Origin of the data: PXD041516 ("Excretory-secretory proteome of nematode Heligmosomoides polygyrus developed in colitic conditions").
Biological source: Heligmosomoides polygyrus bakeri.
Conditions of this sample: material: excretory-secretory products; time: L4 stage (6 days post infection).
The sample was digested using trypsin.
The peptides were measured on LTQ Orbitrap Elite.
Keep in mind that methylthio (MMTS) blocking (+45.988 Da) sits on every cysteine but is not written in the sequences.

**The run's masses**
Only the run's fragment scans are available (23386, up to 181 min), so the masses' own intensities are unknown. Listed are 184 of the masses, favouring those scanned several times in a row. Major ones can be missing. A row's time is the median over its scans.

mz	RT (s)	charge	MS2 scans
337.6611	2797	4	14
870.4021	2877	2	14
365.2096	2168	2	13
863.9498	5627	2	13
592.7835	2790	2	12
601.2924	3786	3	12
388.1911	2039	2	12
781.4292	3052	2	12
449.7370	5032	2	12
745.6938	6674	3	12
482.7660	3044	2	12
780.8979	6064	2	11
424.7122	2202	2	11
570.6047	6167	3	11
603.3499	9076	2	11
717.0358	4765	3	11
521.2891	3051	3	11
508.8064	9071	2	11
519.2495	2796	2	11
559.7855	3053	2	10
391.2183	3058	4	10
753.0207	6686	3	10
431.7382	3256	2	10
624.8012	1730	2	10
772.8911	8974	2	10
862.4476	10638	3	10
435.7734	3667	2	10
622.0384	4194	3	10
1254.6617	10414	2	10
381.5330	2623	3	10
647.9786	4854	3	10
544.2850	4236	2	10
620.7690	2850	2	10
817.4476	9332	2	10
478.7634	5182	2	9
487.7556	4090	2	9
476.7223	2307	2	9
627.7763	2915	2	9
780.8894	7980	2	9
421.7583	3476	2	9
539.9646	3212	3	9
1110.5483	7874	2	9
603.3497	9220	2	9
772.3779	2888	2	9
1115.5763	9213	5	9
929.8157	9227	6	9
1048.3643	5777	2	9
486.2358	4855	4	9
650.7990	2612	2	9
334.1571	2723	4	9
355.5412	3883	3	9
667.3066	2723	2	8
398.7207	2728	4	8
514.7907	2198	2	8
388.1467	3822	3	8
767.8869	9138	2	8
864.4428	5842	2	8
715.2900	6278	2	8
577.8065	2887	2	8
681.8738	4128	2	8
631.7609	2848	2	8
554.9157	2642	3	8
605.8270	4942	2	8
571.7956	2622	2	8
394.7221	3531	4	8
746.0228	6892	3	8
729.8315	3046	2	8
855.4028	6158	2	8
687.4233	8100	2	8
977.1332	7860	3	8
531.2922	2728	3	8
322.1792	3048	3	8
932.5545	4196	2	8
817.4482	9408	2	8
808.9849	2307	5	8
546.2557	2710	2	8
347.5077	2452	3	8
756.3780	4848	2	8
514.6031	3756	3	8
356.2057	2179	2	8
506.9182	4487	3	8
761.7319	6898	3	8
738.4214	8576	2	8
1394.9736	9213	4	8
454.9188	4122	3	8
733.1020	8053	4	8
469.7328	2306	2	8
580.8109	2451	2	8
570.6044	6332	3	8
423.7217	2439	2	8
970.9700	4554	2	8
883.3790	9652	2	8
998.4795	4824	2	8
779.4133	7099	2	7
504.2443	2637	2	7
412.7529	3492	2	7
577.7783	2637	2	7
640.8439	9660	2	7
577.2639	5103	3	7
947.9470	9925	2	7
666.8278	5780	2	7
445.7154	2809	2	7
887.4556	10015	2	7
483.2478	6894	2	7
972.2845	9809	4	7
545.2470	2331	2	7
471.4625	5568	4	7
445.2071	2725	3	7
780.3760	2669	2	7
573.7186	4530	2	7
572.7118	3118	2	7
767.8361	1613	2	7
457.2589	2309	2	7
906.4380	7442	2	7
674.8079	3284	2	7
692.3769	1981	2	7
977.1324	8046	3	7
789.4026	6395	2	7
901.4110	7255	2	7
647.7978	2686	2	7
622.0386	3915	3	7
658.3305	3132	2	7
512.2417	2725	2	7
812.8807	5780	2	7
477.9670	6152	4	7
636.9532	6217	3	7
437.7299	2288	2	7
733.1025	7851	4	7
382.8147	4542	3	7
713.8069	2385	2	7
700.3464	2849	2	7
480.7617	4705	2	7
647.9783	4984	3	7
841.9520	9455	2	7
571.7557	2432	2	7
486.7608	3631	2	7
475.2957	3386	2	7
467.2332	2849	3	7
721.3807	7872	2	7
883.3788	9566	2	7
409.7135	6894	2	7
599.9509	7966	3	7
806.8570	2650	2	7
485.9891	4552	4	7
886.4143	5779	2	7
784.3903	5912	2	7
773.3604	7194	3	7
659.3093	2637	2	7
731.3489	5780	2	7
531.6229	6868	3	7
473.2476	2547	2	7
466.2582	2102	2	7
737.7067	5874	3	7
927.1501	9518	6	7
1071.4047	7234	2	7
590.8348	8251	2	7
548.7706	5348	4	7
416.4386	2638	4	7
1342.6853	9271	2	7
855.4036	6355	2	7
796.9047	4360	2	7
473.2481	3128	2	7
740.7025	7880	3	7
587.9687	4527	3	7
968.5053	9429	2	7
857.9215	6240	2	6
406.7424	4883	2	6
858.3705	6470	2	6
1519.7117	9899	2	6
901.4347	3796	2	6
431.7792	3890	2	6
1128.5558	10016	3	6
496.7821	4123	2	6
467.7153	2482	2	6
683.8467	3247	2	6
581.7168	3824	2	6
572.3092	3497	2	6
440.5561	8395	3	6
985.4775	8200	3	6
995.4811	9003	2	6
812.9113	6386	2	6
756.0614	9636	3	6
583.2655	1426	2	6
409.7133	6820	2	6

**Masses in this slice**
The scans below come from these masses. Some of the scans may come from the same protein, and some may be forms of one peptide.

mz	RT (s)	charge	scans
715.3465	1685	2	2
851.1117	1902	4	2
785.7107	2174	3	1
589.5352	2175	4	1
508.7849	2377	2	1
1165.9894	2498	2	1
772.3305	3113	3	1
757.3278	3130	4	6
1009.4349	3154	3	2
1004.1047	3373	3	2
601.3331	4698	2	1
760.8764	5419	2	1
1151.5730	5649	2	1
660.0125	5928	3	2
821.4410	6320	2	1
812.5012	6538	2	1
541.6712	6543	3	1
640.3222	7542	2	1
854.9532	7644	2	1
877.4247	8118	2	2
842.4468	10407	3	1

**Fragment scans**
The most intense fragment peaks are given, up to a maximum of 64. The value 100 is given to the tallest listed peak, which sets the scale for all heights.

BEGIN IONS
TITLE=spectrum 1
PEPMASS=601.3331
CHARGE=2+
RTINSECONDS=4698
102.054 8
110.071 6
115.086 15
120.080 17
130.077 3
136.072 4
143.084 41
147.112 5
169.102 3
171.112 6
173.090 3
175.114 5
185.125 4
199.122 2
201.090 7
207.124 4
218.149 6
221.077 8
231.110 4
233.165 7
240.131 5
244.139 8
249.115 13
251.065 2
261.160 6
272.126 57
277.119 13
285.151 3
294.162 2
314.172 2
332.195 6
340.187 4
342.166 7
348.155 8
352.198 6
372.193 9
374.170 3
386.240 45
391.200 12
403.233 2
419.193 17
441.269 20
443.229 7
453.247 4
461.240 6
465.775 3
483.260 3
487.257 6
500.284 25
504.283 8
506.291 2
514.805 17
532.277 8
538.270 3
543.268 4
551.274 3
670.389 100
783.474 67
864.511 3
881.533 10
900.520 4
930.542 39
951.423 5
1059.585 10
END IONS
What each peak is: y1 at 147.112, y2 at 218.149, y4 at 386.240, y5 at 500.284, y7 at 670.389, y8 at 783.474, y9 at 930.542, y9(2+) at 465.775, y10 at 1059.585, b2 at 143.084, b3 at 272.126, b4 at 419.193, b5 at 532.277, y5-NH3 at 483.260, a2 at 115.086, a4 at 391.200, a5 at 504.283, AV internal at 171.112, FL-CO internal at 233.165, FL internal at 261.160, EF internal at 277.119, FLA internal at 332.195, AEF internal at 348.155, AEFL internal at 461.240, imm. E at 102.054, imm. F at 120.080
Best match: AAEFLAVNPAAK
Conf.: high
Runners-up: none close
Source protein: GST N-terminal domain-containing protein (HPBE_LOCUS3884, A0A183FCJ3)

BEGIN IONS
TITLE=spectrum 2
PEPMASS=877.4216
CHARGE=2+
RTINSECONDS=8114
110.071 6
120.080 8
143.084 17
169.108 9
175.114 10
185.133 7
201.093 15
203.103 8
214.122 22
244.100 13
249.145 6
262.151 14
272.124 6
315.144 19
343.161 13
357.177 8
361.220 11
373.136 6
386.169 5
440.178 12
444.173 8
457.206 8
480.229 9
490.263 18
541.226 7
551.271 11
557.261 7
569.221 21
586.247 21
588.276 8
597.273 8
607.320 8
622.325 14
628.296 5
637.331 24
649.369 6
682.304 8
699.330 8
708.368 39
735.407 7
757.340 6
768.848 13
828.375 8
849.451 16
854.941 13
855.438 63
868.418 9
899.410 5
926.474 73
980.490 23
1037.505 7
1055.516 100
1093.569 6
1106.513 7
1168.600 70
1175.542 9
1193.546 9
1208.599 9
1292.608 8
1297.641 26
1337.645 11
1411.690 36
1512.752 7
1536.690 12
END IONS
What each peak is: y2 at 262.151, y3 at 361.220, y4 at 490.263, y5 at 637.331, y6 at 708.368, y7 at 855.438, y8 at 926.474, y9 at 1055.516, y10 at 1168.600, y11 at 1297.641, y12 at 1411.690, b2 at 143.084, b3 at 214.122, b4 at 343.161, b5 at 457.206, b6 at 586.247, b7 at 699.330, b8 at 828.375, b9 at 899.410, y9-H2O at 1037.505, b5-NH3 at 440.178, b6-NH3 at 569.221, b7-NH3 at 682.304, p-H2O(2+) at 868.418, AAE internal at 272.124, NEL internal at 357.177, ENE internal at 373.136, AAEN internal at 386.169, AENE internal at 444.173, imm. F at 120.080
Best match: AAAENELEAFAFEVSR
Conf.: high
Runners-up: none close
Source protein: a variant or close relative of BAG domain-containing protein (HPBE_LOCUS782, A0A183F3N9)

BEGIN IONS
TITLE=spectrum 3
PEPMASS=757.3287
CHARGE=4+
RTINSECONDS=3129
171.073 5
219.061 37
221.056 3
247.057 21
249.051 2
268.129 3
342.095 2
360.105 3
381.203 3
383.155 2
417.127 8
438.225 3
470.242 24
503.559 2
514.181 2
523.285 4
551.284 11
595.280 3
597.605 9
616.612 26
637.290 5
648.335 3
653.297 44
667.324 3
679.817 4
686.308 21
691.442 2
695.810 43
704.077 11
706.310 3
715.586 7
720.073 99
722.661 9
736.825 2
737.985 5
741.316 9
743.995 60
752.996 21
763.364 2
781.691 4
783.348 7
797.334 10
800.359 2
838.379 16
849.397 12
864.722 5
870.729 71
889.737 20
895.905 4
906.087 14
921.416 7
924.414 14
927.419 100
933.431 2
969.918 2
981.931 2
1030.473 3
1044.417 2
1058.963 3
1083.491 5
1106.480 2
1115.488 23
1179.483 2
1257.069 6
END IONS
What each peak is: y9(2+) at 470.242, y13(2+) at 686.308, y14(3+) at 503.559, y15(2+) at 783.348, y17(2+) at 895.905, y17(3+) at 597.605, y18(2+) at 924.414, y18(3+) at 616.612, y19(2+) at 981.931, y21(2+) at 1058.963, y21(3+) at 706.310, y22(2+) at 1115.488, y22(3+) at 743.995, y23(3+) at 781.691, y25(2+) at 1257.069, y25(3+) at 838.379, y26(3+) at 870.729, y27(3+) at 889.737, y28(3+) at 927.419, b2 at 247.057, b3 at 360.105, b4 at 417.127, b5 at 514.181, b8 at 797.334, b12 at 1179.483, b21(2+) at 1044.417, y22-CH4SO(2+) at 1083.491, y22-H2O(2+) at 1106.480, b3-H2O at 342.095, a2 at 219.061, PP[Oxidation]G internal at 268.129, P[Oxidation]GPD internal at 383.155, P[Oxidation]GPP[Oxidation]GL internal at 551.284
Best match: CPP[Oxidation]GPP[Oxidation]GLP[Oxidation]GPDGPQGHP[Oxidation]GM[Oxidation]DGRP[Oxidation]GNP[Oxidation]GPR
Conf.: medium
Runners-up: none close
Source protein: Col_cuticle_N domain-containing protein (HPBE_LOCUS7894, A0A183FL14), if the peptide is right

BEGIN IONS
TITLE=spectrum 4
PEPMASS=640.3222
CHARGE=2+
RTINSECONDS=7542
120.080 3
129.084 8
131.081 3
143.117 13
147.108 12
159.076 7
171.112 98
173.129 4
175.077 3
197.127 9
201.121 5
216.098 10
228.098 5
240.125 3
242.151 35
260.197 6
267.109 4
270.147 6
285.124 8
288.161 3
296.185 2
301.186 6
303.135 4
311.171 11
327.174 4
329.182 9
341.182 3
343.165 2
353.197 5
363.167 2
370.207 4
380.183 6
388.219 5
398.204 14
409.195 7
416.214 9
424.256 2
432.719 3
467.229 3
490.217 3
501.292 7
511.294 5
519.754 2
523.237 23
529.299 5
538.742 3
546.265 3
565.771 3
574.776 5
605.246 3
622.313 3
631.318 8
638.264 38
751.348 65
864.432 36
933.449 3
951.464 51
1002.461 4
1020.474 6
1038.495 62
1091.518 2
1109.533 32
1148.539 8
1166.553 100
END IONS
What each peak is: y2 at 260.197, y3 at 409.195, y4 at 523.237, y5 at 638.264, y6 at 751.348, y7 at 864.432, y7(2+) at 432.719, y8 at 951.464, y9 at 1038.495, y9(2+) at 519.754, y10 at 1109.533, y11 at 1166.553, b2 at 171.112, b3 at 242.151, b4 at 329.182, b5 at 416.214, b6 at 529.299, y8-H2O at 933.449, y8-H2O(2+) at 467.229, y10-H2O at 1091.518, y10-H2O(2+) at 546.265, y11-H2O at 1148.539, y11-H2O(2+) at 574.776, b4-H2O at 311.171, b5-H2O at 398.204, a2 at 143.117, a4 at 301.186, a5 at 388.219, p-H2O(2+) at 631.318, AS-CO internal at 131.081, AS internal at 159.076, GAS internal at 216.098
Best match: IGASSLLDNCLK
Conf.: high
Runners-up: none close
Source protein: deoxyribose-phosphate aldolase (HPBE_LOCUS15125, A0A3P7ZN57)

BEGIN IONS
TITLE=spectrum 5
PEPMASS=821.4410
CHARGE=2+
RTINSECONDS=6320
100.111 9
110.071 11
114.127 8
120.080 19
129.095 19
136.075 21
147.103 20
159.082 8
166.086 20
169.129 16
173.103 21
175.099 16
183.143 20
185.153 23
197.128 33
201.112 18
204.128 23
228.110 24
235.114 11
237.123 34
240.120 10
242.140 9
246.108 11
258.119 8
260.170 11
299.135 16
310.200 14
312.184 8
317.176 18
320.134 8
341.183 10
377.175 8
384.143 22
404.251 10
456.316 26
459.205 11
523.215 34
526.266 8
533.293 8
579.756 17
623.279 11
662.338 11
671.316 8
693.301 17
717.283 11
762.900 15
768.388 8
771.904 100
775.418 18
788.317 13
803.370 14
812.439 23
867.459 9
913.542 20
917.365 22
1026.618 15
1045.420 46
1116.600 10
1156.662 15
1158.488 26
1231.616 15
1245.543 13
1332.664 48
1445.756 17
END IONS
What each peak is: y4 at 404.251, y5 at 533.293, y6 at 662.338, y7 at 775.418, y10 at 1116.600, y11 at 1231.616, y12 at 1332.664, y13 at 1445.756, y14(2+) at 771.904, b2 at 197.128, b8 at 867.459, y14-H2O(2+) at 762.900, p-H2O(2+) at 812.439, IEES internal at 459.205
Best match: VPITDNNIIEESLGK
Conf.: high
Runners-up: none close
Source protein: Large ribosomal subunit protein uL30 (HPBE_LOCUS7590, A0A183FKD2)

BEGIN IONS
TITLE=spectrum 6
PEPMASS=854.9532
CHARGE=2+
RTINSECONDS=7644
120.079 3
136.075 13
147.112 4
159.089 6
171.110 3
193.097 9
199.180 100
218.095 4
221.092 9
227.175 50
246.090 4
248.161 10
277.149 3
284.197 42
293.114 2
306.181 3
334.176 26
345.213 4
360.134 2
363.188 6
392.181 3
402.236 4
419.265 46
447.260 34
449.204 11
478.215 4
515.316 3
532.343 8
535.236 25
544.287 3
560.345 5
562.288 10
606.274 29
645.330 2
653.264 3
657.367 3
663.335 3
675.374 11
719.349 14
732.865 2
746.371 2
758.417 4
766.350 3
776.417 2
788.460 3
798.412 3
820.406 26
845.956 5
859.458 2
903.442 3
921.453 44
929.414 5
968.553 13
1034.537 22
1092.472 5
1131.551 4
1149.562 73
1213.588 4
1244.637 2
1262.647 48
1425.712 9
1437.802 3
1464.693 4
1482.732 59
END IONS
What each peak is: y1 at 147.112, y2 at 248.161, y3 at 363.188, y4 at 478.215, y5 at 535.236, y6 at 606.274, y8 at 820.406, y9 at 921.453, y10 at 1034.537, y11 at 1149.562, y12 at 1262.647, y13 at 1425.712, y14 at 1482.732, y15(2+) at 798.412, b2 at 227.175, b3 at 284.197, b4 at 447.260, b5 at 560.345, b6 at 675.374, b7 at 788.460, y9-H2O at 903.442, y11-H2O at 1131.551, y12-H2O at 1244.637, y14-H2O(2+) at 732.865, b6-H2O at 657.367, a2 at 199.180, a4 at 419.265, p-H2O(2+) at 845.956, GY-CO internal at 193.097, GY internal at 221.092, IGY internal at 334.176, YID internal at 392.181, GYID internal at 449.204, imm. Y at 136.075
Best match: LIGYIDLTTLAGDDTK
Conf.: high
Runners-up: none close
Source protein: deoxyribose-phosphate aldolase (HPBE_LOCUS15125, A0A3P7ZN57)

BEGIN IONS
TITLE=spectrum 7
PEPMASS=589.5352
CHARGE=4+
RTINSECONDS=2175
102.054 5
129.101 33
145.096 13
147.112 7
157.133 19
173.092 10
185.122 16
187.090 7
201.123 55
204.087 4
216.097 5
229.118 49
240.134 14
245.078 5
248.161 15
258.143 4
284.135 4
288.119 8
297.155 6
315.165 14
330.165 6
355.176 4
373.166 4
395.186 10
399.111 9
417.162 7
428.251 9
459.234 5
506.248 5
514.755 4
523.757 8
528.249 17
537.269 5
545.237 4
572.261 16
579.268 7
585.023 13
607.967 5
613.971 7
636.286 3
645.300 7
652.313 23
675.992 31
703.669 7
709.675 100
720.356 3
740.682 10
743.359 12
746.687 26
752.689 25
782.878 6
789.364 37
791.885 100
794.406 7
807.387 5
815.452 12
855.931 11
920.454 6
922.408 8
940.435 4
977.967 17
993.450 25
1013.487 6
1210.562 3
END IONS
What each peak is: y1 at 147.112, y2 at 248.161, y4 at 506.248, y7 at 789.364, y7(2+) at 395.186, y8(2+) at 459.234, y9(2+) at 523.757, y11(2+) at 645.300, y13(2+) at 743.359, y14(2+) at 791.885, y15(2+) at 855.931, y16(2+) at 920.454, y16(3+) at 613.971, y17(2+) at 977.967, y17(3+) at 652.313, y18(2+) at 1013.487, y18(3+) at 675.992, y19(3+) at 709.675, y20(3+) at 752.689, b2 at 229.118, b3 at 330.165, y1-H2O at 129.101, y9-H2O(2+) at 514.755, y10-H2O(2+) at 572.261, y11-H2O(2+) at 636.286, y14-H2O(2+) at 782.878, a2 at 201.123, TA-CO internal at 145.096, TA internal at 173.092, EK-H2O internal at 240.134, DE internal at 245.078, EK internal at 258.143, TAD internal at 288.119, ETAD internal at 417.162, PPVQD internal at 537.269, imm. E at 102.054
Best match: VETADEKPPVQDEKPADEETK
Conf.: high
Runners-up: none close
Source protein: BAG domain-containing protein (HPBE_LOCUS782, A0A183F3N9)

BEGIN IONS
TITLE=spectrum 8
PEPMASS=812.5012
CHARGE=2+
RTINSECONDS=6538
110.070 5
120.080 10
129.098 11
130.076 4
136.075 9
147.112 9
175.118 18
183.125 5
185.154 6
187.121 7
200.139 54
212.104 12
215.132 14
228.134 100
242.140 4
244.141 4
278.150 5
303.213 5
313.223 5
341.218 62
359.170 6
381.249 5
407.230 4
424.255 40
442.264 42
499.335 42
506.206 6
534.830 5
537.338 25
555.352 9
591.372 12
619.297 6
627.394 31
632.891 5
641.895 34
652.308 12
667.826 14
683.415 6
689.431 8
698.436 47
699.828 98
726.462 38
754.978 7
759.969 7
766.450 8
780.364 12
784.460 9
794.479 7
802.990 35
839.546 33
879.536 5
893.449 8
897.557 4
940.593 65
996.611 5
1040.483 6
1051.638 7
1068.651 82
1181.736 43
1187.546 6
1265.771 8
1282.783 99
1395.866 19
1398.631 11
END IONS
What each peak is: y1 at 175.118, y2 at 303.213, y4 at 499.335, y5 at 627.394, y6 at 726.462, y7 at 839.546, y8 at 940.593, y9 at 1068.651, y9(2+) at 534.830, y10 at 1181.736, y10(2+) at 591.372, y11 at 1282.783, y11(2+) at 641.895, y12 at 1395.866, y12(2+) at 698.436, y13(2+) at 754.978, b2 at 228.134, b3 at 341.218, b4 at 442.264, b5 at 555.352, b6 at 683.415, b7 at 784.460, b9 at 996.611, y11-H2O(2+) at 632.891, y12-H2O(2+) at 689.431, b4-H2O at 424.255, b5-H2O at 537.338, b7-H2O at 766.450, b8-H2O at 879.536, a2 at 200.139, a3 at 313.223, p-H2O(2+) at 802.990
Best match: NLITLQTLVQPVKR as its M+1 isotope
Conf.: high
Runners-up: none close
Source protein: BAG domain-containing protein (HPBE_LOCUS782, A0A183F3N9)

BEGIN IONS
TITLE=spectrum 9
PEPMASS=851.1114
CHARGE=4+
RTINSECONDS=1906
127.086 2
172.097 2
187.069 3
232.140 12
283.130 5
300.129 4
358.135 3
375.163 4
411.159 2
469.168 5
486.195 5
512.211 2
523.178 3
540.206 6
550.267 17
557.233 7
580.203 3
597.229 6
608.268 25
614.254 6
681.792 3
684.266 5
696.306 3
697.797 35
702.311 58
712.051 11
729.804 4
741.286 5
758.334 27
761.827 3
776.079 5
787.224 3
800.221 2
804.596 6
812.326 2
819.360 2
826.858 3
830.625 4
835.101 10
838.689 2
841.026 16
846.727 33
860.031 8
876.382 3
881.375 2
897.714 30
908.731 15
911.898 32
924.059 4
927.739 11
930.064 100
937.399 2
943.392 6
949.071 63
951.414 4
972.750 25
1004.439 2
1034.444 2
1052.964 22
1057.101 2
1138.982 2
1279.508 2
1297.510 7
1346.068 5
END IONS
What each peak is: y2 at 232.140, y11(2+) at 550.267, y15(2+) at 758.334, y16(2+) at 826.858, y18(2+) at 911.898, y18(3+) at 608.268, y20(2+) at 1004.439, y21(2+) at 1052.964, y21(3+) at 702.311, y23(2+) at 1138.982, y25(3+) at 841.026, y26(3+) at 860.031, y27(2+) at 1346.068, y27(3+) at 897.714, y28(3+) at 930.064, y29(3+) at 949.071, y30(3+) at 972.750, y32(3+) at 1034.444, y32(4+) at 776.079, y33(4+) at 804.596, b2 at 187.069, b4 at 358.135, b5 at 486.195, b6 at 557.233, b7 at 614.254, b10 at 881.375, b14 at 1297.510, b5-NH3 at 469.168, b6-NH3 at 540.206, b7-NH3 at 597.229, b14-H2O at 1279.508, NGQ internal at 300.129
Best match: GENGQAGPP[Oxidation]GPM[Oxidation]GDPGQP[Oxidation]GHP[Oxidation]GMDGRP[Oxidation]GAP[Oxidation]GQDGR
Conf.: low
Runners-up: GENGQAGPP[Oxidation]GP[Oxidation]MGDPGQP[Oxidation]GHP[Oxidation]GMDGRP[Oxidation]GAP[Oxidation]GQDGR (very low)
Source protein: Col_cuticle_N domain-containing protein (HPBE_LOCUS7894, A0A183FL14), if the peptide is right

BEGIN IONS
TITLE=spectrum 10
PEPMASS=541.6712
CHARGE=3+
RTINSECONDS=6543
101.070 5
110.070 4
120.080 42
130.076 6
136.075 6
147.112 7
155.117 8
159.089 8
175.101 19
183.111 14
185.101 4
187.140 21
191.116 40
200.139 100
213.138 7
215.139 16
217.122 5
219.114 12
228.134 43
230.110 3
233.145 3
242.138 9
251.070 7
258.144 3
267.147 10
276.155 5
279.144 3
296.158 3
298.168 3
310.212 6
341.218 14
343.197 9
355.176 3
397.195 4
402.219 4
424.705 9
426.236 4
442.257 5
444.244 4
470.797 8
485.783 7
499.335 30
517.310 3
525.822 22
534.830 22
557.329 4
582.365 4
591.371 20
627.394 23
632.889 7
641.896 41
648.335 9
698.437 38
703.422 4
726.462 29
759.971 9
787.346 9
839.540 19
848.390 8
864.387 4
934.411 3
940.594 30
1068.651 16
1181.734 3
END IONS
What each peak is: y4 at 499.335, y5 at 627.394, y6 at 726.462, y7 at 839.540, y8 at 940.594, y8(2+) at 470.797, y9 at 1068.651, y9(2+) at 534.830, y10 at 1181.734, y10(2+) at 591.371, y11(2+) at 641.896, y12(2+) at 698.437, b2 at 228.134, b3 at 341.218, y9-H2O(2+) at 525.822, y10-H2O(2+) at 582.365, y11-H2O(2+) at 632.889, a2 at 200.139, IT internal at 215.139, TLQ internal at 343.197, TLQT internal at 444.244, imm. Q at 101.070
Best match: NLITLQTLVQPVKR
Conf.: high
Runners-up: none close
Source protein: BAG domain-containing protein (HPBE_LOCUS782, A0A183F3N9)

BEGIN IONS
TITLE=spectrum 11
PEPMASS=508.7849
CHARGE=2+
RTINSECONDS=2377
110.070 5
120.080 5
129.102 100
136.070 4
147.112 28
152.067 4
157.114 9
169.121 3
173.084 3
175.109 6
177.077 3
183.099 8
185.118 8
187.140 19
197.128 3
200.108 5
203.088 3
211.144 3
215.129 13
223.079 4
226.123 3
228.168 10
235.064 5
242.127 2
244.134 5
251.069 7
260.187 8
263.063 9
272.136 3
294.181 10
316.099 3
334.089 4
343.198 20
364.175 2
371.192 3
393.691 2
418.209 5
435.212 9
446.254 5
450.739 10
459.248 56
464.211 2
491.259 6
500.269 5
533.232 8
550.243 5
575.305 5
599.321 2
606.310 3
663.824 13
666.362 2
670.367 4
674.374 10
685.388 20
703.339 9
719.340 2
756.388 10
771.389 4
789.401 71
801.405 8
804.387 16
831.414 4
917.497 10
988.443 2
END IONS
What each peak is: y1 at 147.112, y4 at 446.254, y5 at 575.305, y6 at 674.374, y7 at 789.401, y8 at 917.497, y8(2+) at 459.248, b2 at 228.168, b3 at 343.198, y1-H2O at 129.102, y7-H2O at 771.389, y8-NH3(2+) at 450.739, b2-NH3 at 211.144, p-NH3(2+) at 500.269
Best match: VKDVEDAIK
Conf.: fairly high
Runners-up: none close
Source protein: BAG domain-containing protein (HPBE_LOCUS782, A0A183F3N9)

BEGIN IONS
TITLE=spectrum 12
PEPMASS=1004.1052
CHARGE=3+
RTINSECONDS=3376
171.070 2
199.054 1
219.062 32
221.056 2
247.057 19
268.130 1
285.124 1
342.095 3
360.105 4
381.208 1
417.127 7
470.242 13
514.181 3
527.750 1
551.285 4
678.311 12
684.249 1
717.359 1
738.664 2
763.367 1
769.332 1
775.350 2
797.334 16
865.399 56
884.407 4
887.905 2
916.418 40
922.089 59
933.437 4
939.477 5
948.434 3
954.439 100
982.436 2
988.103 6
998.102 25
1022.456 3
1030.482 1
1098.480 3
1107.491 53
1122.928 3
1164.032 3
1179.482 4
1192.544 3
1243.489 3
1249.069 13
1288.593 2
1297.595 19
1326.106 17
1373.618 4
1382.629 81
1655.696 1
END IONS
What each peak is: y9 at 939.477, y9(2+) at 470.242, y10(2+) at 527.750, y13(2+) at 678.311, y15(2+) at 775.350, y17(2+) at 887.905, y18(2+) at 916.418, y20(2+) at 1022.456, y22(2+) at 1107.491, y23(2+) at 1164.032, y24(2+) at 1192.544, y25(2+) at 1249.069, y26(2+) at 1297.595, y27(2+) at 1326.106, y27(3+) at 884.407, y28(2+) at 1382.629, y28(3+) at 922.089, y29(3+) at 954.439, b2 at 247.057, b3 at 360.105, b4 at 417.127, b5 at 514.181, b7 at 684.249, b8 at 797.334, b12 at 1179.482, b17 at 1655.696, y22-H2O(2+) at 1098.480, y26-H2O(2+) at 1288.593, y28-H2O(2+) at 1373.618, b3-H2O at 342.095, a2 at 219.062, p-H2O(3+) at 998.102, PP[Oxidation]G internal at 268.130, P[Oxidation]GPP[Oxidation]GL internal at 551.285
Best match: CPP[Oxidation]GPP[Oxidation]GLP[Oxidation]GPDGPQGHP[Oxidation]GMDGRP[Oxidation]GNP[Oxidation]GPR
Conf.: very low
Runners-up: none close
Source protein: Col_cuticle_N domain-containing protein (HPBE_LOCUS7894, A0A183FL14), if the peptide is right

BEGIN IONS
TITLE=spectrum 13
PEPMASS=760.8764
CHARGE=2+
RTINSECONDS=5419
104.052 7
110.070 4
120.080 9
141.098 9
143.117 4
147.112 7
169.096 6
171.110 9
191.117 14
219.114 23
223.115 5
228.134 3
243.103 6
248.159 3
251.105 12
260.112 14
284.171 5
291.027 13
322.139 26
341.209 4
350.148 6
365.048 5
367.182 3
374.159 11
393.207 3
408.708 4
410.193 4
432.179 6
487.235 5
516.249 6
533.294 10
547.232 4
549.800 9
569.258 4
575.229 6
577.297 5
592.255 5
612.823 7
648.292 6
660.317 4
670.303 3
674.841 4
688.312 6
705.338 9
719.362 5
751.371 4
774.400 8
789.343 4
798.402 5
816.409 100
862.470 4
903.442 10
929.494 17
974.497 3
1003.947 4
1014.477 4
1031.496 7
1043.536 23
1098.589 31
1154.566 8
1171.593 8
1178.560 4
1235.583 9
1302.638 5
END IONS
What each peak is: y1 at 147.112, y2 at 248.159, y5 at 533.294, y7 at 719.362, y8 at 816.409, y8(2+) at 408.708, y9 at 929.494, y10 at 1043.536, y11 at 1171.593, y12 at 1302.638, b2 at 219.114, b5 at 592.255, b6 at 705.338, y8-H2O at 798.402, y11-NH3 at 1154.566, y11-H2O(2+) at 577.297, b5-NH3 at 575.229, b6-NH3 at 688.312, a2 at 191.117, PA internal at 169.096, NL internal at 228.134, MQNL internal at 487.235, PADGDL internal at 569.258, imm. M at 104.052, imm. F at 120.080
Best match: AFMQNLPADGDLTK
Conf.: high
Runners-up: none close
Source protein: TipAS domain-containing protein (HPBE_LOCUS325, A0A3P7U868)

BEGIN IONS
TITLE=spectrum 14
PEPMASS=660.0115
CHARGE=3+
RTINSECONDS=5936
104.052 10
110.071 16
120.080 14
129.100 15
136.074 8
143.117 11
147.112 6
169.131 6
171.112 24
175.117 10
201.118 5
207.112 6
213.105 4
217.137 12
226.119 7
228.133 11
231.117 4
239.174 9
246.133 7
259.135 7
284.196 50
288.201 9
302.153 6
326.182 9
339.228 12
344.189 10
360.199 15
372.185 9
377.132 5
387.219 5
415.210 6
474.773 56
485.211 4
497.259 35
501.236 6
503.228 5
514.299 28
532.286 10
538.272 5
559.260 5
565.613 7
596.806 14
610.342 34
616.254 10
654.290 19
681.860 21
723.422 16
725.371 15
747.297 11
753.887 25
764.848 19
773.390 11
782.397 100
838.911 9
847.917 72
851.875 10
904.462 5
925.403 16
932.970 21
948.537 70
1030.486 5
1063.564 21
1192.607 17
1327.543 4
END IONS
What each peak is: no assignments
Best match: unassigned

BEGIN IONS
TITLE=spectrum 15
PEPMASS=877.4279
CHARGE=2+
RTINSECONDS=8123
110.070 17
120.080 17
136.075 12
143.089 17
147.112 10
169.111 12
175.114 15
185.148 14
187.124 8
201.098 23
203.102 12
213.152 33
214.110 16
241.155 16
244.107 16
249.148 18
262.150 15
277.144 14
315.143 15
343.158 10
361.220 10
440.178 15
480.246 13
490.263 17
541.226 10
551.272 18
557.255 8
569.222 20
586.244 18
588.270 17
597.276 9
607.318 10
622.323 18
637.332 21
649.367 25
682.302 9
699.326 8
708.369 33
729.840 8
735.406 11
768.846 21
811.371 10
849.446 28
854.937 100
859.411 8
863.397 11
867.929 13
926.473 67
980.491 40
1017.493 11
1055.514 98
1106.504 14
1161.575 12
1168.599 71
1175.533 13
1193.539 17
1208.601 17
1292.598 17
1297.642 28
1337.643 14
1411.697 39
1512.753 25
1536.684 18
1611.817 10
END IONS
Same precursor as scan 2 and at about the same time. Shared peaks include that scan's y4, y5, y6, y8, y9, y10, y11 and y12.
What each peak is: y2 at 262.150, y3 at 361.220, y4 at 490.263, y5 at 637.332, y6 at 708.369, y8 at 926.473, y9 at 1055.514, y10 at 1168.599, y11 at 1297.642, y12 at 1411.697, b4 at 343.158, b6 at 586.244, b7 at 699.326, b5-NH3 at 440.178, b6-NH3 at 569.222, b7-NH3 at 682.302, imm. F at 120.080
Best match: AAAENELEAFAFEVSR
Conf.: fairly high
Runners-up: none close
Source protein: a variant or close relative of BAG domain-containing protein (HPBE_LOCUS782, A0A183F3N9)

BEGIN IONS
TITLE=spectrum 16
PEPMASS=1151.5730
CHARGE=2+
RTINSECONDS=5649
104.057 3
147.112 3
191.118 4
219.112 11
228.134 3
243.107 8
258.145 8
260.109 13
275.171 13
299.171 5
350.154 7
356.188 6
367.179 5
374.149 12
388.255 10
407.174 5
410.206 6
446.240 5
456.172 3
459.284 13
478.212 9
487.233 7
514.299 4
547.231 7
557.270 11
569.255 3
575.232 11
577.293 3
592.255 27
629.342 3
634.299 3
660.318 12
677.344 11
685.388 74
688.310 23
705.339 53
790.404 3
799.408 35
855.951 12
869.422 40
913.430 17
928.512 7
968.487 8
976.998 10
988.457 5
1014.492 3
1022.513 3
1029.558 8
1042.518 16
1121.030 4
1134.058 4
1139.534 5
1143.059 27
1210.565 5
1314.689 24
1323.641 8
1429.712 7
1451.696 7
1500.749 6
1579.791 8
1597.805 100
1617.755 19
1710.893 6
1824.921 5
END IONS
Relative to scan 13, this peptide measures about 781.39 Da heavier. Recurring here: scan 13's b2, b5, b6 and y1. Moved by the same mass, divided by the ion's charge: that scan's y2 to 1029.558 (y9 here), y5 to 1314.689 (y12 here), y7 to 1500.749 (y14 here), y8 to 1597.805 (y15 here), y8(2+) to 799.408 (y15(2+) here).
What each peak is: y1 at 147.112, y2 at 275.171, y3 at 388.255, y6 at 685.388, y8 at 928.512, y9 at 1029.558, y11(2+) at 629.342, y12 at 1314.689, y13 at 1429.712, y14 at 1500.749, y15 at 1597.805, y15(2+) at 799.408, y16 at 1710.893, y16(2+) at 855.951, y17 at 1824.921, y18(2+) at 976.998, y19(2+) at 1042.518, b2 at 219.112, b3 at 350.154, b4 at 478.212, b5 at 592.255, b6 at 705.339, b9 at 988.457, b15 at 1617.755, b19(2+) at 1014.492, y2-NH3 at 258.145, y15-H2O at 1579.791, y15-H2O(2+) at 790.404, y18-NH3(2+) at 968.487, b5-NH3 at 575.232, b6-NH3 at 688.310, b17-H2O(2+) at 913.430, a2 at 191.118, a6 at 677.344, p-NH3(2+) at 1143.059, NL internal at 228.134, QN internal at 243.107, MQN internal at 374.149, FMQ internal at 407.174, PADGD internal at 456.172, MQNL internal at 487.233, PADGDL internal at 569.255
Best match: AFMQNLPADGDLTKDPEALQK
Conf.: high
Runners-up: none close
Source protein: TipAS domain-containing protein (HPBE_LOCUS325, A0A3P7U868)

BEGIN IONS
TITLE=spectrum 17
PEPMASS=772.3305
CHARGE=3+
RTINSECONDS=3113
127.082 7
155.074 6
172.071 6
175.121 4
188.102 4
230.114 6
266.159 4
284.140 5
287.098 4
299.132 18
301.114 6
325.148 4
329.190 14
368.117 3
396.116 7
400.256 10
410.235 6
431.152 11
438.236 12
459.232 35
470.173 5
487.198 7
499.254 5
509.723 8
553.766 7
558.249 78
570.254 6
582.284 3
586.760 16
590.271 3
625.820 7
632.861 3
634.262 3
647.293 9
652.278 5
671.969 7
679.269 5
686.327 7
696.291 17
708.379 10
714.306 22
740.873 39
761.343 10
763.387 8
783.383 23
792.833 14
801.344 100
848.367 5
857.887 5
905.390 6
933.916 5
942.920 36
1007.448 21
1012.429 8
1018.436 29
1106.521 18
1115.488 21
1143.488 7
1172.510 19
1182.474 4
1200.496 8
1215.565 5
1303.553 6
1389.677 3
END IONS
What each peak is: y1 at 175.121, y4 at 459.232, y5 at 590.271, y6 at 647.293, y7 at 761.343, y8 at 848.367, y9 at 905.390, y10 at 1018.436, y10(2+) at 509.723, y11 at 1115.488, y11(2+) at 558.249, y12 at 1172.510, y12(2+) at 586.760, y13 at 1303.553, y13(2+) at 652.278, y16(2+) at 801.344, y17(2+) at 857.887, y19(2+) at 942.920, b2 at 172.071, b3 at 287.098, b5 at 431.152, b8 at 714.306, b11 at 1012.429, b13 at 1200.496, y16-NH3(2+) at 792.833, y19-H2O(2+) at 933.916, b8-H2O at 696.291, b13-H2O at 1182.474, P[Oxidation]GQ internal at 299.132, GPP[Oxidation]G internal at 325.148, P[Oxidation]GQMG internal at 487.198
Best match: GNDGSP[Oxidation]GLP[Oxidation]GQMGPP[Oxidation]GSNGMP[Oxidation]GNR
Conf.: medium
Runners-up: none close
Source protein: Col_cuticle_N domain-containing protein (HPBE_LOCUS7894, A0A183FL14), if the peptide is right

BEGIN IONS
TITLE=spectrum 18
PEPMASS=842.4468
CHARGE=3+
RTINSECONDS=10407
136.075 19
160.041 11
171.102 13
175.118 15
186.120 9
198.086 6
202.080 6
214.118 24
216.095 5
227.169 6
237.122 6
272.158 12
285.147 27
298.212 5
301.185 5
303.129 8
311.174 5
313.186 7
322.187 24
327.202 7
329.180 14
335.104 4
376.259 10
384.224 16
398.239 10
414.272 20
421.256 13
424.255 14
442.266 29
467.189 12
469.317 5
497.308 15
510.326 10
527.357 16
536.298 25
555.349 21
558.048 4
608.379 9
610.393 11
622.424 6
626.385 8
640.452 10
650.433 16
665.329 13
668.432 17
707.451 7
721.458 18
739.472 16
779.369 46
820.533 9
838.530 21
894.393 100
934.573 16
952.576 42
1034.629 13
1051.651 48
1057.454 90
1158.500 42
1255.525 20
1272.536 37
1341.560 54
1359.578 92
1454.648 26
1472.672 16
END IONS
What each peak is: no assignments
Best match: not identified
Part of the spectrum fits: LGTGLLLAVNVLSNTYDNEDVFR, 3+, precursor 841.77. Ions: y1 at 175.118, b3 at 272.158, y2 at 322.187, b4 at 329.180, y3 at 421.256, b5 at 442.266, b6 at 555.349, y5 at 665.329, b7 at 668.432, b8 at 739.472, y6 at 779.369, y7 at 894.393, b11 at 1051.651, y8 at 1057.454, y9 at 1158.500, y11 at 1359.578, y12 at 1472.672

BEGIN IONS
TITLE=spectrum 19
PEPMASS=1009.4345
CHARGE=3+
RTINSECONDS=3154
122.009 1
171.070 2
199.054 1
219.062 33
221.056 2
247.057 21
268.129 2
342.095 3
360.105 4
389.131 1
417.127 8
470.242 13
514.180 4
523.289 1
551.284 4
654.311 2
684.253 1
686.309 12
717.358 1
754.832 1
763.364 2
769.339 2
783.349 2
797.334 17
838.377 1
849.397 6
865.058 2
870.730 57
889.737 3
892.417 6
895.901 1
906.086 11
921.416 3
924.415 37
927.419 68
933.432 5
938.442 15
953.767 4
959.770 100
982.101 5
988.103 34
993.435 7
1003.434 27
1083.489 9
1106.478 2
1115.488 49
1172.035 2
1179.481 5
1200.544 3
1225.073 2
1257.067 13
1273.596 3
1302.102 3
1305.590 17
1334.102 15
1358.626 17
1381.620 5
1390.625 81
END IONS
What each peak is: y9(2+) at 470.242, y13(2+) at 686.309, y14(2+) at 754.832, y15(2+) at 783.349, y17(2+) at 895.901, y18(2+) at 924.415, y22(2+) at 1115.488, y23(2+) at 1172.035, y24(2+) at 1200.544, y25(2+) at 1257.067, y26(2+) at 1305.590, y27(2+) at 1334.102, y27(3+) at 889.737, y28(2+) at 1390.625, y28(3+) at 927.419, y29(3+) at 959.770, b2 at 247.057, b3 at 360.105, b4 at 417.127, b5 at 514.180, b7 at 684.253, b8 at 797.334, b12 at 1179.481, y13-CH4SO(2+) at 654.311, y16-H2O(2+) at 838.377, y18-CH4SO(2+) at 892.417, y22-CH4SO(2+) at 1083.489, y22-H2O(2+) at 1106.478, y25-CH4SO(2+) at 1225.073, y26-CH4SO(2+) at 1273.596, y27-CH4SO(2+) at 1302.102, y28-CH4SO(2+) at 1358.626, y28-H2O(2+) at 1381.620, b3-H2O at 342.095, a1 at 122.009, a2 at 219.062, a4 at 389.131, a8 at 769.339, p-CH4SO(3+) at 988.103, p-H2O(3+) at 1003.434, PP[Oxidation]G internal at 268.129, P[Oxidation]GPP[Oxidation]GL internal at 551.284
Best match: CPP[Oxidation]GPP[Oxidation]GLP[Oxidation]GPDGPQGHP[Oxidation]GM[Oxidation]DGRP[Oxidation]GNP[Oxidation]GPR
Conf.: very low
Runners-up: none close
Source protein: Col_cuticle_N domain-containing protein (HPBE_LOCUS7894, A0A183FL14), if the peptide is right

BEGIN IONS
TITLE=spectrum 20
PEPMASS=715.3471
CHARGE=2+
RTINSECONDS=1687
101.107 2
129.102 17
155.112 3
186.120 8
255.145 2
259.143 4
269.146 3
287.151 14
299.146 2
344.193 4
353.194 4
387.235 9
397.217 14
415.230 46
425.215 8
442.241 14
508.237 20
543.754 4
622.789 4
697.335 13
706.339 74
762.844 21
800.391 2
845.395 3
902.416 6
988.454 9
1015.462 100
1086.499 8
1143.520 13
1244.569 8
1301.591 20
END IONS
What each peak is: no assignments
Best match: no confident match

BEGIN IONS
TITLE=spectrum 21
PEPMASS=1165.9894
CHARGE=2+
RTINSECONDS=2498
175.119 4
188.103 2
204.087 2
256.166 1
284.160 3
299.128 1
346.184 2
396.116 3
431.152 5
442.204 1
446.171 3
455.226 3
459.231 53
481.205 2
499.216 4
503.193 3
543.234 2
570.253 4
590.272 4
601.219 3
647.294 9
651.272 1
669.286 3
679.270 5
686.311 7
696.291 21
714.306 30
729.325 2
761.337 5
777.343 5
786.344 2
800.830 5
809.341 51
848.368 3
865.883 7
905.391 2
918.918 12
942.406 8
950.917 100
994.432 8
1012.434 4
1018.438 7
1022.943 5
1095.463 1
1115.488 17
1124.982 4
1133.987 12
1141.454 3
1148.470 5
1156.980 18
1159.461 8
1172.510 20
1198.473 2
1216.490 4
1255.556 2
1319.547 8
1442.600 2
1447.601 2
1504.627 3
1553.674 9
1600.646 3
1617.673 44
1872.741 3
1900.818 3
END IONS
What each peak is: y1 at 175.119, y3 at 346.184, y4 at 459.231, y5 at 590.272, y6 at 647.294, y7 at 761.337, y8 at 848.368, y9 at 905.391, y10 at 1018.438, y11 at 1115.488, y12 at 1172.510, y13 at 1319.547, y14 at 1447.601, y15 at 1504.627, y16 at 1617.673, y16(2+) at 809.341, y17(2+) at 865.883, y19 at 1900.818, y19(2+) at 950.917, y20(2+) at 994.432, y21(2+) at 1022.943, b5 at 431.152, b7 at 601.219, b8 at 714.306, b11 at 1012.434, b12 at 1159.461, b13 at 1216.490, b20 at 1872.741, y4-NH3 at 442.204, y13-CH4SO at 1255.556, y13-H2O(2+) at 651.272, y16-CH4SO at 1553.674, y16-NH3 at 1600.646, y16-CH4SO(2+) at 777.343, y16-NH3(2+) at 800.830, y19-CH4SO(2+) at 918.918, y19-NH3(2+) at 942.406, b8-H2O at 696.291, b12-CH4SO at 1095.463, b12-H2O at 1141.454, b13-H2O at 1198.473, a8 at 686.311, p-CH4SO(2+) at 1133.987, p-H2O(2+) at 1156.980, P[Oxidation]GL internal at 284.160, P[Oxidation]GQM[Oxidation] internal at 446.171, P[Oxidation]GQM[Oxidation]G internal at 503.193
Best match: GNDGSP[Oxidation]GLP[Oxidation]GQM[Oxidation]GPP[Oxidation]GSNGMP[Oxidation]GNR
Conf.: medium
Runners-up: none close
Source protein: Col_cuticle_N domain-containing protein (HPBE_LOCUS7894, A0A183FL14), if the peptide is right

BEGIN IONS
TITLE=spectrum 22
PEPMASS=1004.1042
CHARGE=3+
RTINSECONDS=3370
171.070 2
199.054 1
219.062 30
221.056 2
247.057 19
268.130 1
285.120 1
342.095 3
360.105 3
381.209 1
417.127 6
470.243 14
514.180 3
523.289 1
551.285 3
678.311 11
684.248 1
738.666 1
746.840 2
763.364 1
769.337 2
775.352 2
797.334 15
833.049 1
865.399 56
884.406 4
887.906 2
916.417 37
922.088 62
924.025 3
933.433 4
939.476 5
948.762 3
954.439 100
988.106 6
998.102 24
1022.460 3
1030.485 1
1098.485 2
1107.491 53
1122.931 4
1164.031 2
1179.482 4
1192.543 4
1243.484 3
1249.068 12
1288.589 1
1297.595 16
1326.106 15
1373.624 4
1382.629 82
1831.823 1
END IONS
What each peak is: y9 at 939.476, y9(2+) at 470.243, y13(2+) at 678.311, y14(2+) at 746.840, y15(2+) at 775.352, y17(2+) at 887.906, y18 at 1831.823, y18(2+) at 916.417, y20(2+) at 1022.460, y22(2+) at 1107.491, y23(2+) at 1164.031, y24(2+) at 1192.543, y25(2+) at 1249.068, y26(2+) at 1297.595, y27(2+) at 1326.106, y27(3+) at 884.406, y28(2+) at 1382.629, y28(3+) at 922.088, y29(3+) at 954.439, b2 at 247.057, b3 at 360.105, b4 at 417.127, b5 at 514.180, b7 at 684.248, b8 at 797.334, b12 at 1179.482, y22-H2O(2+) at 1098.485, y26-H2O(2+) at 1288.589, y28-H2O(2+) at 1373.624, b3-H2O at 342.095, a2 at 219.062, a8 at 769.337, p-H2O(3+) at 998.102, PP[Oxidation]G internal at 268.130, P[Oxidation]GN internal at 285.120, P[Oxidation]GPP[Oxidation]GL internal at 551.285
Best match: CPP[Oxidation]GPP[Oxidation]GLP[Oxidation]GPDGPQGHP[Oxidation]GMDGRP[Oxidation]GNP[Oxidation]GPR
Conf.: very low
Runners-up: none close
Source protein: Col_cuticle_N domain-containing protein (HPBE_LOCUS7894, A0A183FL14), if the peptide is right

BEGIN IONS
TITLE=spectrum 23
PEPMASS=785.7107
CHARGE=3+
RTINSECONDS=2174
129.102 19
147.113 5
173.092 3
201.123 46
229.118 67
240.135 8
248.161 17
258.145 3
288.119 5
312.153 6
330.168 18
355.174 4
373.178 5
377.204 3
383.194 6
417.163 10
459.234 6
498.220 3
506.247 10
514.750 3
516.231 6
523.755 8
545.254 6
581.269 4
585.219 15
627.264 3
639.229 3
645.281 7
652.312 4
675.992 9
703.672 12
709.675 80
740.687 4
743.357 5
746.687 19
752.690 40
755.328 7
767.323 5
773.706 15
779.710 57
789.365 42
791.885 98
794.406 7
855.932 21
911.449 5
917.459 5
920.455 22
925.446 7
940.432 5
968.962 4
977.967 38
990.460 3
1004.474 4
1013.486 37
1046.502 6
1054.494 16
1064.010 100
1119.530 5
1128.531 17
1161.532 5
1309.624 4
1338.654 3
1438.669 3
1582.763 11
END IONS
Same neutral mass as scan 7, in a different charge state and at about the same time. Shared peaks include scan 7's y14(2+), y15(2+), y16(2+), y17(2+), y18(2+), y18(3+), y19(3+) and y20(3+).
What each peak is: y1 at 147.113, y2 at 248.161, y3 at 377.204, y4 at 506.247, y7 at 789.365, y8 at 917.459, y8(2+) at 459.234, y9 at 1046.502, y9(2+) at 523.755, y10 at 1161.532, y10(2+) at 581.269, y13(2+) at 743.357, y14 at 1582.763, y14(2+) at 791.885, y15(2+) at 855.932, y16(2+) at 920.455, y17(2+) at 977.967, y18(2+) at 1013.486, y18(3+) at 675.992, y19(2+) at 1064.010, y19(3+) at 709.675, y20(2+) at 1128.531, y20(3+) at 752.690, b2 at 229.118, b3 at 330.168, b5 at 516.231, b12 at 1309.624, b13 at 1438.669, b17(2+) at 925.446, b19(2+) at 1054.494, y1-H2O at 129.102, y9-H2O(2+) at 514.750, y16-H2O(2+) at 911.449, y17-H2O(2+) at 968.962, y18-H2O(2+) at 1004.474, y20-H2O(2+) at 1119.530, b3-H2O at 312.153, b4-H2O at 383.194, b5-H2O at 498.220, b6-H2O at 627.264, a2 at 201.123, p-H2O(3+) at 779.710, TA internal at 173.092, EK-H2O internal at 240.135, EK internal at 258.145, TAD internal at 288.119, ETAD internal at 417.163
Best match: VETADEKPPVQDEKPADEETK
Conf.: high
Runners-up: none close
Source protein: BAG domain-containing protein (HPBE_LOCUS782, A0A183F3N9)

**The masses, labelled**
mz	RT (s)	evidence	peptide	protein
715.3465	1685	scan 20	no label	-
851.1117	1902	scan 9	GENGQAGPP[Oxidation]GPM[Oxidation]GDPGQP[Oxidation]GHP[Oxidation]GMDGRP[Oxidation]GAP[Oxidation]GQDGR (uncertain)	Col_cuticle_N domain-containing protein (A0A183FL14), if the peptide is right
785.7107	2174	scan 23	VETADEKPPVQDEKPADEETK	BAG domain-containing protein (A0A183F3N9)
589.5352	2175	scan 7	VETADEKPPVQDEKPADEETK	BAG domain-containing protein (A0A183F3N9)
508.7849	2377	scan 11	VKDVEDAIK	BAG domain-containing protein (A0A183F3N9)
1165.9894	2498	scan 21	GNDGSP[Oxidation]GLP[Oxidation]GQM[Oxidation]GPP[Oxidation]GSNGMP[Oxidation]GNR (uncertain)	Col_cuticle_N domain-containing protein (A0A183FL14), if the peptide is right
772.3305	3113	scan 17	GNDGSP[Oxidation]GLP[Oxidation]GQMGPP[Oxidation]GSNGMP[Oxidation]GNR (uncertain)	Col_cuticle_N domain-containing protein (A0A183FL14), if the peptide is right
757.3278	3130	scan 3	CPP[Oxidation]GPP[Oxidation]GLP[Oxidation]GPDGPQGHP[Oxidation]GM[Oxidation]DGRP[Oxidation]GNP[Oxidation]GPR (uncertain)	Col_cuticle_N domain-containing protein (A0A183FL14), if the peptide is right
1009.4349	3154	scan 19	CPP[Oxidation]GPP[Oxidation]GLP[Oxidation]GPDGPQGHP[Oxidation]GM[Oxidation]DGRP[Oxidation]GNP[Oxidation]GPR (only a guess)	Col_cuticle_N domain-containing protein (A0A183FL14), if the peptide is right
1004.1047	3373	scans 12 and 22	CPP[Oxidation]GPP[Oxidation]GLP[Oxidation]GPDGPQGHP[Oxidation]GMDGRP[Oxidation]GNP[Oxidation]GPR (only a guess)	Col_cuticle_N domain-containing protein (A0A183FL14), if the peptide is right
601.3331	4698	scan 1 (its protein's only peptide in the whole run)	AAEFLAVNPAAK	GST N-terminal domain-containing protein (A0A183FCJ3) (rests on one peptide)
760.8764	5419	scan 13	AFMQNLPADGDLTK	TipAS domain-containing protein (A0A3P7U868)
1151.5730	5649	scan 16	AFMQNLPADGDLTKDPEALQK	TipAS domain-containing protein (A0A3P7U868)
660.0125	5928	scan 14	no label	-
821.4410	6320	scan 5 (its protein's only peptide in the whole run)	VPITDNNIIEESLGK	Large ribosomal subunit protein uL30 (A0A183FKD2) (rests on one peptide)
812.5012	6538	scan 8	NLITLQTLVQPVKR as its M+1 isotope	BAG domain-containing protein (A0A183F3N9)
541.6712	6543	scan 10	NLITLQTLVQPVKR	BAG domain-containing protein (A0A183F3N9)
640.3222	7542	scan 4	IGASSLLDNCLK	deoxyribose-phosphate aldolase (A0A3P7ZN57)
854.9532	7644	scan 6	LIGYIDLTTLAGDDTK	deoxyribose-phosphate aldolase (A0A3P7ZN57)
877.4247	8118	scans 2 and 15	AAAENELEAFAFEVSR	a variant or close relative of BAG domain-containing protein (A0A183F3N9)
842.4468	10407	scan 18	no label	-

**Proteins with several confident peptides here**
- Scans 2, 7, 8, 10, 11, 15 and 23: 4 peptides of BAG domain-containing protein (HPBE_LOCUS782, A0A183F3N9) or of its close relatives.
- Scans 4 and 6: 2 peptides of deoxyribose-phosphate aldolase (HPBE_LOCUS15125, A0A3P7ZN57). These scans cover residues 46-61 and 275-286 of its 288 residues.
- Scans 13 and 16: 2 peptides of TipAS domain-containing protein (HPBE_LOCUS325, A0A3P7U868). These scans cover residues 152-172 of its 188 residues.